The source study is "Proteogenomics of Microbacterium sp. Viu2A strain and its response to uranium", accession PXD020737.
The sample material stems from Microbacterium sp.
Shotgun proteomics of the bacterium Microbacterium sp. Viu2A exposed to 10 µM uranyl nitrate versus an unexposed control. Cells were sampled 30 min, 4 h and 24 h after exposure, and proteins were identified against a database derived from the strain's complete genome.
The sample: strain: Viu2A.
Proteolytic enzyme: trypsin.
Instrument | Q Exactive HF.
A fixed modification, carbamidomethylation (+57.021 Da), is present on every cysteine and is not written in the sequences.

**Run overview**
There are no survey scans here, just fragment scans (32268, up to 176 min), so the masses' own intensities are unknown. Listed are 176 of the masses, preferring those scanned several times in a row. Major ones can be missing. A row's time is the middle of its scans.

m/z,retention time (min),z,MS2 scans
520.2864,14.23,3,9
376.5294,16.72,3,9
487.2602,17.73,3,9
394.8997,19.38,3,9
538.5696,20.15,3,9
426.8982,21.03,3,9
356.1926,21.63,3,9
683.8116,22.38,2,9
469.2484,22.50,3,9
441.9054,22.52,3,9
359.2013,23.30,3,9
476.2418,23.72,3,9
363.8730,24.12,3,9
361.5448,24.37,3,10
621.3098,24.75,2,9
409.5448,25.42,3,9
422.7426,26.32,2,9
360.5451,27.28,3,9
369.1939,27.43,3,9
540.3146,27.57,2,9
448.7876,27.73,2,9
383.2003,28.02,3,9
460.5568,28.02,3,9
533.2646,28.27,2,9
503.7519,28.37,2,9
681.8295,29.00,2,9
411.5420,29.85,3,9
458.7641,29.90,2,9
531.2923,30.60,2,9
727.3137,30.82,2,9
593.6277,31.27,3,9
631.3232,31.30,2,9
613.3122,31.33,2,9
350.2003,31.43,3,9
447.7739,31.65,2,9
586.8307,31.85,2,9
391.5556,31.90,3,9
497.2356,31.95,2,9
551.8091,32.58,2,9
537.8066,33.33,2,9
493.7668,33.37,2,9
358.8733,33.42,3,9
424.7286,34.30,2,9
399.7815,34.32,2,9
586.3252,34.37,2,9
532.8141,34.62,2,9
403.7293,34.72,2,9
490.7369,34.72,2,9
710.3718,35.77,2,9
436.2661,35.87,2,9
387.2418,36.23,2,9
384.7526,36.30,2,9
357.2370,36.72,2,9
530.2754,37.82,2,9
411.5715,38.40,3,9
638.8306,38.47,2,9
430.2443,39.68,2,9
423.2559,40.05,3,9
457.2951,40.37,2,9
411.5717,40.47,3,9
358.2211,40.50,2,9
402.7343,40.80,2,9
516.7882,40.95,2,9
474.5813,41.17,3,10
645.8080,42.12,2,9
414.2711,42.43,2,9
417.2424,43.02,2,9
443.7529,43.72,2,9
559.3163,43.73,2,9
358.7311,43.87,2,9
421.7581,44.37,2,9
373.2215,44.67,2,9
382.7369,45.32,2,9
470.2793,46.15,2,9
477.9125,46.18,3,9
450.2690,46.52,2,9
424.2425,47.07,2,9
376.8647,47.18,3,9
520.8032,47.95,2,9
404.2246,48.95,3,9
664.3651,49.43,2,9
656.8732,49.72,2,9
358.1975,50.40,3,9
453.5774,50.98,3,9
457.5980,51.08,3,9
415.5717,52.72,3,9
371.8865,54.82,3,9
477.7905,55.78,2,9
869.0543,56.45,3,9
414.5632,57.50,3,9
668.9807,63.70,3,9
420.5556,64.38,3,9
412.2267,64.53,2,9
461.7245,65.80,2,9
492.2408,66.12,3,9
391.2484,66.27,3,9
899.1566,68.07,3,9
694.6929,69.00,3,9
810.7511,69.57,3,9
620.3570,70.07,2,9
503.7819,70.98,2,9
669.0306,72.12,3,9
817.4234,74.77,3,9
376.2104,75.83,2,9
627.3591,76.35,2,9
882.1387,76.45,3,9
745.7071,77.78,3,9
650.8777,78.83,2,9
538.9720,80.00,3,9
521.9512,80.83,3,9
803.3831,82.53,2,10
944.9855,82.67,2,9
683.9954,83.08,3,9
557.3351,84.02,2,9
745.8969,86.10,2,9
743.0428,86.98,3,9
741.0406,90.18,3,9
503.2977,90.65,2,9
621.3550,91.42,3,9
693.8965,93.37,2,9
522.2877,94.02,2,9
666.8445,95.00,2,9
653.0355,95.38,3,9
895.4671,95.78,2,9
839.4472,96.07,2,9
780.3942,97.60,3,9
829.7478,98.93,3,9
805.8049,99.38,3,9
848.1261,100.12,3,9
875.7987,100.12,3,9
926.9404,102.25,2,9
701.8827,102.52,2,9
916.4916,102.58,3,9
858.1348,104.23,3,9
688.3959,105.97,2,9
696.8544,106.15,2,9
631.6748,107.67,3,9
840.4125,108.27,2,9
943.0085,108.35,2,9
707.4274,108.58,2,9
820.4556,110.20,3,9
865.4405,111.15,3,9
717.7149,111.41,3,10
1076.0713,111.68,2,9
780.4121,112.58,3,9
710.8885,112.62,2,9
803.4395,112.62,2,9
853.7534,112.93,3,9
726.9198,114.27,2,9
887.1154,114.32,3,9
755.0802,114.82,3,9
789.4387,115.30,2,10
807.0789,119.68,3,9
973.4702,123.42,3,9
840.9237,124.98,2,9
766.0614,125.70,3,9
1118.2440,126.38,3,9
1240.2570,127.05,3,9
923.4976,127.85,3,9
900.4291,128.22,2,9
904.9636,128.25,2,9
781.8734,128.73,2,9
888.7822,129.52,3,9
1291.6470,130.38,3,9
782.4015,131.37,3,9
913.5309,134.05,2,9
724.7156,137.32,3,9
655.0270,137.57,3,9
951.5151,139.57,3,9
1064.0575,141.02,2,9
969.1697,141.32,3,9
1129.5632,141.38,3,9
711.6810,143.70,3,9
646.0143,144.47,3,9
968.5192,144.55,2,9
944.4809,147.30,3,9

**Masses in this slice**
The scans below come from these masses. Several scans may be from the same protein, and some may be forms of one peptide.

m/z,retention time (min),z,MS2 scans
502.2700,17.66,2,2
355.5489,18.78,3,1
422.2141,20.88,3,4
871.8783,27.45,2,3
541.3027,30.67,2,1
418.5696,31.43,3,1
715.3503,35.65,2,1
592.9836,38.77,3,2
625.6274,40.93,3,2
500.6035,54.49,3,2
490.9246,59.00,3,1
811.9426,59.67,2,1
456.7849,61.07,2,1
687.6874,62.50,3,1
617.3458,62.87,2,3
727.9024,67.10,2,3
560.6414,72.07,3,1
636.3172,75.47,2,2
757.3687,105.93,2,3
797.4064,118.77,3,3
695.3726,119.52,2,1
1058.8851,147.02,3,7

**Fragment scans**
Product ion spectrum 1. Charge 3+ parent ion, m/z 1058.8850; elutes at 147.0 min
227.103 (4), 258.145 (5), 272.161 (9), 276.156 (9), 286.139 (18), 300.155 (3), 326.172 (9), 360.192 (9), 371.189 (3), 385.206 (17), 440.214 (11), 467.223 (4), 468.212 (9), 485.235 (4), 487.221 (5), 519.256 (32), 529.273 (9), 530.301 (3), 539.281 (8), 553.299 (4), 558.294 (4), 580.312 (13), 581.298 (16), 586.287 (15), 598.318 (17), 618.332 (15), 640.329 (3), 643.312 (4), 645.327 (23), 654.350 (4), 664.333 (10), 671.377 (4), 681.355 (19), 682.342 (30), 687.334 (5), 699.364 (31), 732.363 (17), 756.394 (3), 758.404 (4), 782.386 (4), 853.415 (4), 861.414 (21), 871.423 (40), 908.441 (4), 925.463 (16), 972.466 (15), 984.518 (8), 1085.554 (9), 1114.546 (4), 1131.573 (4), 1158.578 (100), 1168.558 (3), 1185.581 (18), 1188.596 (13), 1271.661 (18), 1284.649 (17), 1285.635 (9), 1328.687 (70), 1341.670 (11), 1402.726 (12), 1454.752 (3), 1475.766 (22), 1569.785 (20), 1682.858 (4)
Match: none found

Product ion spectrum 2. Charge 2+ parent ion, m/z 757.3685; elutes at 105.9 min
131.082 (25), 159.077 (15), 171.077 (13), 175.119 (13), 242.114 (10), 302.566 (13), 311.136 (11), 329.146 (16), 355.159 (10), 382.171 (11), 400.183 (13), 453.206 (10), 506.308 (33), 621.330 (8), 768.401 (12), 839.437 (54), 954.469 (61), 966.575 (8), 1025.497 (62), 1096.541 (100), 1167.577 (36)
Match: SASTAAADAFDAFLR
ID confidence: 99%
Alternative assignments: none close
Source protein: Histidine--tRNA ligase (hisS, A0A4Y4BCP7, Microbacterium maritypicum)
Marked peaks:
ion	m/z
y10	1096.541
y9	1025.497
y8	954.469
y7	839.437
y11	1167.577
y4	506.308
a2	131.082
b4-H2O	329.146
b2	159.077
b5-H2O	400.183
y1	175.119
y6	768.401
y5	621.330

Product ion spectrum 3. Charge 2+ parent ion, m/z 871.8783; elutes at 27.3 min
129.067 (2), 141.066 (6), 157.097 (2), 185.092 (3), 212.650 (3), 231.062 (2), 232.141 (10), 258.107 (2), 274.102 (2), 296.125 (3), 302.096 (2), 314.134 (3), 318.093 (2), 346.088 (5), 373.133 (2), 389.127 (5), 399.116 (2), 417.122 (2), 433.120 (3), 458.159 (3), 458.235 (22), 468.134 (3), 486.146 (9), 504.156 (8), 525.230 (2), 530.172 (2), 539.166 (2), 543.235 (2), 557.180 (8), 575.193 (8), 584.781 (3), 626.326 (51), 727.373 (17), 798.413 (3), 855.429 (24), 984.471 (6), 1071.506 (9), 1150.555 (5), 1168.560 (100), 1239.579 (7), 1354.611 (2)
Match: ASDDDAPSEGATPAPEGR
ID confidence: 99%
Alternative assignments: none close
Source protein: Lipoprotein signal peptidase (lspA, A0AAJ5VDM5, Microbacterium maritypicum)
Marked peaks:
ion	m/z
y12	1168.560
y6	626.326
y9	855.429
y4	458.235
y7	727.373
y2	232.141
b5-H2O	486.146
y11	1071.506
b6	575.193
b5	504.156
b6-H2O	557.180
y13	1239.579
y10	984.471
b2-H2O	141.066
internal DDD	346.088
b4	389.127
y12-H2O	1150.555
internal PS	185.092
y8	798.413
y12++	584.781
internal SDDD	433.120
internal PSE	314.134
internal PSE-H2O	296.125
internal DD	231.062
y14	1354.611
internal DDDA	417.122
internal DDA	302.096
internal EGA	258.107
internal PS-CO	157.097
internal SDD	318.093
internal PSEGAT	543.235
b3	274.102
internal GA	129.067

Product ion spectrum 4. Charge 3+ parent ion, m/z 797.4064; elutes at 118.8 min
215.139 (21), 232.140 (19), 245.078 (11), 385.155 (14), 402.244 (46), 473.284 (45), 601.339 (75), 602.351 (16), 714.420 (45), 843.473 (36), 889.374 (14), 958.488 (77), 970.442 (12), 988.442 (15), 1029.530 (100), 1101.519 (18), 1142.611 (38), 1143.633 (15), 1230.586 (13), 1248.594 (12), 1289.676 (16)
Match: EICDEKNVLFIADEIQAGLGR
ID confidence: 99%
Alternative assignments: none close
Source protein: ornithine aminotransferase (rocD, A0A4Y4BBV9, Microbacterium maritypicum)
Marked peaks:
ion	m/z
y10	1029.530
y9	958.488
y6	601.339
y4	402.244
y5	473.284
y7	714.420
y11	1142.611
y8	843.473
a2	215.139
y2	232.140
b9	1101.519
y12	1289.676
b8	988.442
b7	889.374
b3-H2O	385.155
b10-H2O	1230.586
b10	1248.594
b8-H2O	970.442
internal DE	245.078

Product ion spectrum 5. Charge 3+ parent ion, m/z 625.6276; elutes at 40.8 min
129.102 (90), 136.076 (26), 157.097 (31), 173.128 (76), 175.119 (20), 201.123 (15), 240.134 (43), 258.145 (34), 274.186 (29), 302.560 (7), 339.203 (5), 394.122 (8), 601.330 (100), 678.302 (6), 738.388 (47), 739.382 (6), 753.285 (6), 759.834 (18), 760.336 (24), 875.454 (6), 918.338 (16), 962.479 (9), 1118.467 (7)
Match: GVTVYDDYSHHPTEVR
ID confidence: 99%
Alternative assignments: none close
Source protein: UDP-N-acetylmuramate--L-alanine ligase (murC, A0AAD3X627, Microbacterium maritypicum)
Marked peaks:
ion	m/z
y5	601.330
a2	129.102
internal VT-CO	173.128
y6	738.388
b3-H2O	240.134
b3	258.145
b2	157.097
y2	274.186
imm Y	136.076
y12++ M+1	760.336
y1	175.119
y12++	759.834
internal VT	201.123
y8	962.479
internal YDD	394.122
y11++	678.302
y7	875.454
b4-H2O	339.203

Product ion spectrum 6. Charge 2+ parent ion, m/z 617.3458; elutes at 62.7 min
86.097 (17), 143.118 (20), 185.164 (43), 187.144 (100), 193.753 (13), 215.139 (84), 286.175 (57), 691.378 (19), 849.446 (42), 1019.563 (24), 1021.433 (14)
Match: TLAVGTPASAFAK
ID confidence: 90%
Alternative assignments: none close
Source protein: 2-oxoglutarate dehydrogenase (MLI01_01790, A0A4Y4B530, Microbacterium maritypicum)
Marked peaks:
ion	m/z
a2	187.144
b2	215.139
b3	286.175
y9	849.446
y11	1019.563
y7	691.378
imm L/I	86.097

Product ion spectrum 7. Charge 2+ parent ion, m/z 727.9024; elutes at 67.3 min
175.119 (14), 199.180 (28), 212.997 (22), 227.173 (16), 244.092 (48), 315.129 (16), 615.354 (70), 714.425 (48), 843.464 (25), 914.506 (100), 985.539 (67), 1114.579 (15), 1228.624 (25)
Match: LLNEAAEVGAGVGVR
ID confidence: 99%
Alternative assignments: none close
Source protein: Sugar phosphate isomerase/epimerase (PWF71_12085, A0AAJ5SKD1, Microbacterium maritypicum)
Marked peaks:
ion	m/z
y10	914.506
y7	615.354
y11	985.539
internal NE	244.092
y8	714.425
a2	199.180
y13	1228.624
y9	843.464
internal NEA	315.129
b2	227.173
y12	1114.579
y1	175.119

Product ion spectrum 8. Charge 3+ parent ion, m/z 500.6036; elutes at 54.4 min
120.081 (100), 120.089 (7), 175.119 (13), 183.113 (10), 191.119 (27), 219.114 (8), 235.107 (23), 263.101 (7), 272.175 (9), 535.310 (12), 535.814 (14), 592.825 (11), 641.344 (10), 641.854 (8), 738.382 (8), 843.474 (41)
Match: FAPDGTRLEGPALR
ID confidence: 90%
Alternative assignments: none close
Source protein: FAD-dependent oxidoreductase (MLI01_15730, A0A4Y4B4L3, Microbacterium maritypicum)
Marked peaks:
ion	m/z
imm F	120.081
a2	191.119
y10++ M+1	535.814
y1	175.119
y10++	535.310
y11++	592.825
y12++	641.344
b2	219.114

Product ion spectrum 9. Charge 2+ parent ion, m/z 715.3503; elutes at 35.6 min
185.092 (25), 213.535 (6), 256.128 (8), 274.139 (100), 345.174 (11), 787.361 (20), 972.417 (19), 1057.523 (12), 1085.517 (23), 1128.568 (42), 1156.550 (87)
Match: GTVREEDQGLAPSA
ID confidence: 60%
Alternative assignments: none close
Source protein: Phosphoribosyltransferase (NMQ05_05725, A0ACD4B9K3, Microbacterium maritypicum), if the peptide is right
Marked peaks:
ion	m/z
y3	274.139
b11	1156.550
internal PS	185.092
b10	1085.517
b7	787.361
a10	1057.523
y4	345.174
y3-H2O	256.128

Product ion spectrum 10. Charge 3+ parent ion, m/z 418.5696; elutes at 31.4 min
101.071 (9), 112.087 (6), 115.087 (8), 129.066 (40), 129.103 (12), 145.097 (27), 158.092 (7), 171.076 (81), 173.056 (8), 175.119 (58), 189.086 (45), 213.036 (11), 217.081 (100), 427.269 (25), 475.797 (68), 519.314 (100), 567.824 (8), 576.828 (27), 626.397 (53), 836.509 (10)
Match: TDSPARPGLIAR
ID confidence: 99%
Alternative assignments: none close
Source protein: YihY/virulence factor BrkB family protein (PWF71_10105, A0AAJ5SEQ2, Microbacterium maritypicum)
Marked peaks:
ion	m/z
y10++	519.314
b2	217.081
y9++	475.797
y1	175.119
y6	626.397
a2	189.086
y11++	576.828
y8++	427.269
y8-NH3	836.509
y11-H2O++	567.824
y1-NH3	158.092
imm R-NH3	112.087

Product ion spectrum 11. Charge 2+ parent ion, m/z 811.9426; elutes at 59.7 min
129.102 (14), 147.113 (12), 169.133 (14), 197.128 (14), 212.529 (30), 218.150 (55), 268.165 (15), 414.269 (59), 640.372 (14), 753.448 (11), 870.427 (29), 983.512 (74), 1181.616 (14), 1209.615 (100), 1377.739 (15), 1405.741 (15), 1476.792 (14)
Match: VADALREDIPEPVAK
ID confidence: 90%
Alternative assignments: none close
Source protein: DNA polymerase I (polA, A0A4Y4B5C0, Microbacterium maritypicum)
Marked peaks:
ion	m/z
b11	1209.615
b9	983.512
y4	414.269
y2	218.150
b8	870.427
internal PVA	268.165
a13	1377.739
b13	1405.741
y1-H2O	129.102
y6	640.372
a11	1181.616
internal PV	197.128
internal PV-CO	169.133
b14	1476.792
y1	147.113
y7	753.448

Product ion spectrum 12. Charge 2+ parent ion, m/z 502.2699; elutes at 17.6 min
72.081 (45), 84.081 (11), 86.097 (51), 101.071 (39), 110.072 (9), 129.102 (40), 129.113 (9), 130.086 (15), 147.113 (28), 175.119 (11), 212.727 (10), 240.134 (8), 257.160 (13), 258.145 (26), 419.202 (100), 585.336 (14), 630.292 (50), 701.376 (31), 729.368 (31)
Match: RFDPNVQK
ID confidence: 99%
Alternative assignments: none close
Source protein: 50S ribosomal protein L28 (rpmB, A0ACD4B566, Microbacterium maritypicum)
Marked peaks:
ion	m/z
b3	419.202
imm V	72.081
y1-H2O	129.102
imm Q	101.071
a6	701.376
b6	729.368
y1	147.113
y2-NH3	258.145
y1-NH3	130.086
y5	585.336
y2-H2O	257.160
imm K-NH3	84.081
a1	129.113

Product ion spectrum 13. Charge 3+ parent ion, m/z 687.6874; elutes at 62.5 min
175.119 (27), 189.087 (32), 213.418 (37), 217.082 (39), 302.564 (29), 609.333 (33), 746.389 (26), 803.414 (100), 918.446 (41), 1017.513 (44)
Match: TDSAKPTLMVVDGHSLAYR
ID confidence: 90%
Alternative assignments: none close
Source protein: DNA polymerase I (polA, A0A4Y4B5C0, Microbacterium maritypicum)
Marked peaks:
ion	m/z
y7	803.414
y9	1017.513
y8	918.446
b2	217.082
y5	609.333
a2	189.087
y1	175.119
y6	746.389

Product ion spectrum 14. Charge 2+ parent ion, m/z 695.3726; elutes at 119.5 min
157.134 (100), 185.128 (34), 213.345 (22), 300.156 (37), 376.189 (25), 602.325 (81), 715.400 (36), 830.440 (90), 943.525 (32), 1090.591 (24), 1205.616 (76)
Match: AIDFLDLGALEGR
ID confidence: 99%
Alternative assignments: none close
Source protein: ATP-binding cassette domain-containing protein (NMQ05_03535, A0ACD4B8B4, Microbacterium maritypicum)
Marked peaks:
ion	m/z
a2	157.134
y8	830.440
y6	602.325
y11	1205.616
b3	300.156
b2	185.128
y9	943.525
internal IDF	376.189
y10	1090.591

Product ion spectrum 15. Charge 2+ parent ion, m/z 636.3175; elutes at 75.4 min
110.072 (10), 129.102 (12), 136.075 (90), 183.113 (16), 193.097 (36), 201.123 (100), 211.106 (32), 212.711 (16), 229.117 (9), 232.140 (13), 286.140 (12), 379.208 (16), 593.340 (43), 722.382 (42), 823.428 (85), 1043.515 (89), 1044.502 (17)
Match: EVGYTETIFGR
ID confidence: 99%
Alternative assignments: none close
Source protein: DNA polymerase I (polA, A0A4Y4B5C0, Microbacterium maritypicum)
Marked peaks:
ion	m/z
a2	201.123
imm Y	136.075
y9	1043.515
y7	823.428
y5	593.340
y6	722.382
b2-H2O	211.106
y3	379.208
y2	232.140
b3	286.140
b2	229.117

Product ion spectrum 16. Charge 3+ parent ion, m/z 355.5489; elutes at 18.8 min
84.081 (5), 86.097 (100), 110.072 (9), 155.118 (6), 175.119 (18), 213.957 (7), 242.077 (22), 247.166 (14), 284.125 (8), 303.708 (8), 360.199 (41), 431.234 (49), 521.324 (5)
Match: HKAALIAGGAR
ID confidence: 90%
Alternative assignments: none close
Source protein: Histidine--tRNA ligase (hisS, A0A4Y4BCP7, Microbacterium maritypicum)
Marked peaks:
ion	m/z
imm L/I	86.097
y5	431.234
y4	360.199
y1	175.119
imm H	110.072
b5	521.324
imm K-NH3	84.081

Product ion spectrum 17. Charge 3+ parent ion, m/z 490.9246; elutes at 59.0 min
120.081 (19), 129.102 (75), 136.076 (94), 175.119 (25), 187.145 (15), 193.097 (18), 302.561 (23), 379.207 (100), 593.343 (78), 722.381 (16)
Relative to scan 15, the neutral mass is about 199.13 Da heavier. Shared peaks include that scan's y3, y5 and y6.
Match: AKEVGYTETIFGR
ID confidence: 90%
Alternative assignments: none close
Source protein: DNA polymerase I (polA, A0A4Y4B5C0, Microbacterium maritypicum)
Marked peaks:
ion	m/z
y3	379.207
imm Y	136.076
y5	593.343
y1	175.119
imm F	120.081
y6	722.381

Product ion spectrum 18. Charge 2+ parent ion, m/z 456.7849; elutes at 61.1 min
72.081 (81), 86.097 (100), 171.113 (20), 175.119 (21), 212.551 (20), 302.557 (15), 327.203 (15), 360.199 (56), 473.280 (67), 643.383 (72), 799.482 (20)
Match: LGVGIIGAGR
ID confidence: 99%
Alternative assignments: none close
Source protein: Oxidoreductase (RSA3_10240, A0A147F6Y8, Microbacterium testaceum)
Marked peaks:
ion	m/z
imm L/I	86.097
imm V	72.081
y7	643.383
y5	473.280
y4	360.199
y1	175.119
b2	171.113
y9	799.482
b4	327.203

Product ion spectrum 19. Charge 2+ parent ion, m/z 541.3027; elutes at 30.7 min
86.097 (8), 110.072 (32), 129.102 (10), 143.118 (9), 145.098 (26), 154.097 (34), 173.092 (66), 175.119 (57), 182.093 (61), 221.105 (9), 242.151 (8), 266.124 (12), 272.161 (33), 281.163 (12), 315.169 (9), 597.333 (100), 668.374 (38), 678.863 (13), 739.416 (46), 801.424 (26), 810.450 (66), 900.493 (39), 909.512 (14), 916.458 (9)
Match: TAVAAAPEPVR
ID confidence: 99%
Alternative assignments: none close
Source protein: LysR family transcriptional regulator (NMQ05_11980, A0ACD4B303, Microbacterium maritypicum)
Marked peaks:
ion	m/z
y5	597.333
b2	173.092
y8	810.450
y1	175.119
y7	739.416
y6	668.374
b3	272.161
a2	145.098
y9	909.512
internal AVA	242.151

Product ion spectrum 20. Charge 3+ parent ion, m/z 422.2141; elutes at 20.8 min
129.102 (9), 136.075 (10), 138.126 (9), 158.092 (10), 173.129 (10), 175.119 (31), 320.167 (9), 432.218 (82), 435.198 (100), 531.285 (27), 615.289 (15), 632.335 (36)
Match: RYDPTTVQER
ID confidence: 99%
Alternative assignments: none close
Source protein: a variant or close relative of DNA polymerase I (polA, A0A4Y4B5C0, Microbacterium maritypicum)
Marked peaks:
ion	m/z
b3	435.198
y3	432.218
y5	632.335
y1	175.119
y4	531.285
b5-H2O	615.289
imm Y	136.075
y1-NH3	158.092
b2	320.167

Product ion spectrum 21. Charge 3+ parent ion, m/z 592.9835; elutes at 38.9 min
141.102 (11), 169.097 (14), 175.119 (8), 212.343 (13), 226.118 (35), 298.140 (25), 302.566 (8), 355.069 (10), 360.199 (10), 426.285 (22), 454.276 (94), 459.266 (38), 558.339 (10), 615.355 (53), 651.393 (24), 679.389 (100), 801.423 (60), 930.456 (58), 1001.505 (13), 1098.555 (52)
Match: RTPVPQPAEGEGVVANR
ID confidence: 99%
Alternative assignments: none close
Source protein: FAD-dependent oxidoreductase (MLI01_15730, A0A4Y4B4L3, Microbacterium maritypicum)
Marked peaks:
ion	m/z
b6	679.389
b4	454.276
y8	801.423
y9	930.456
y6	615.355
y11	1098.555
y4	459.266
internal PQ	226.118
internal PAE	298.140
a6	651.393
a4	426.285
internal PA	169.097
y10	1001.505
internal PA-CO	141.102
y5	558.339
y3	360.199
y1	175.119

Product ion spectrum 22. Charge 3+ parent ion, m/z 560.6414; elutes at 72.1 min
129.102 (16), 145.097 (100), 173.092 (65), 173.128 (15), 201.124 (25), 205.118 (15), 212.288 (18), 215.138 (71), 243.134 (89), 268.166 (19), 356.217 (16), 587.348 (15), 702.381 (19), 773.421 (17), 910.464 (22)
Match: TAATLLQAHADLEGIR
ID confidence: 90%
Alternative assignments: none close
Source protein: 5'-3' exonuclease (PWF71_06605, A0AAJ5VDR1, Microbacterium maritypicum)
Marked peaks:
ion	m/z
a2	145.097
internal LE	243.134
internal TL	215.138
b2	173.092
y8	910.464
y6	702.381
y7	773.421
y5	587.348

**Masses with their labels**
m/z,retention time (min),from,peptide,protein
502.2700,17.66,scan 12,RFDPNVQK,rpmB
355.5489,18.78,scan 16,HKAALIAGGAR,hisS
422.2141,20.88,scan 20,RYDPTTVQER,a variant or close relative of polA
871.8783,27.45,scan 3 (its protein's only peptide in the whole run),ASDDDAPSEGATPAPEGR,lspA (rests on one peptide)
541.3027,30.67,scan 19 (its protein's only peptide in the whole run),TAVAAAPEPVR,LysR family transcriptional regulator (A0ACD4B303) (rests on one peptide)
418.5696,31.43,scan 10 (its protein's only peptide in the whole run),TDSPARPGLIAR,YihY/virulence factor BrkB family protein (A0AAJ5SEQ2) (rests on one peptide)
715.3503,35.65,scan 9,GTVREEDQGLAPSA (uncertain),"Phosphoribosyltransferase (A0ACD4B9K3), if the peptide is right"
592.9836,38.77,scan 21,RTPVPQPAEGEGVVANR,FAD-dependent oxidoreductase (A0A4Y4B4L3)
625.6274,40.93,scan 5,GVTVYDDYSHHPTEVR,murC
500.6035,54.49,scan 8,FAPDGTRLEGPALR,FAD-dependent oxidoreductase (A0A4Y4B4L3)
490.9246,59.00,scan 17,AKEVGYTETIFGR,polA
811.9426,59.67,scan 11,VADALREDIPEPVAK,polA
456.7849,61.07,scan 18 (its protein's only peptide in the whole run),LGVGIIGAGR,Oxidoreductase (A0A147F6Y8) (rests on one peptide)
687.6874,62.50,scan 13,TDSAKPTLMVVDGHSLAYR,polA
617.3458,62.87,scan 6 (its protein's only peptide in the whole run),TLAVGTPASAFAK,2-oxoglutarate dehydrogenase (A0A4Y4B530) (rests on one peptide)
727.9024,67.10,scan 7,LLNEAAEVGAGVGVR,Sugar phosphate isomerase/epimerase (A0AAJ5SKD1)
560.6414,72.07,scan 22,TAATLLQAHADLEGIR,5'-3' exonuclease (A0AAJ5VDR1)
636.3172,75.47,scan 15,EVGYTETIFGR,polA
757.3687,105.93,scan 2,SASTAAADAFDAFLR,hisS
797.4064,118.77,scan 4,EICDEKNVLFIADEIQAGLGR,rocD
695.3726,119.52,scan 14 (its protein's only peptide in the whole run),AIDFLDLGALEGR,ATP-binding cassette domain-containing protein (A0ACD4B8B4) (rests on one peptide)
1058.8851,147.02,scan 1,not assigned,-

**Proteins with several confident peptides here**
- Scans 2 and 16: 2 peptides of Histidine--tRNA ligase (hisS, A0A4Y4BCP7, Microbacterium maritypicum). These scans cover residues 221-235 and 374-384 of its 425 residues.
- Scans 8 and 21: 2 peptides of FAD-dependent oxidoreductase (MLI01_15730, A0A4Y4B4L3, Microbacterium maritypicum). These scans cover residues 426-442 and 488-501 of its 512 residues.
- Scans 11, 13, 15, 17 and 20: 5 peptides of DNA polymerase I (polA, A0A4Y4B5C0, Microbacterium maritypicum) or of its close relatives.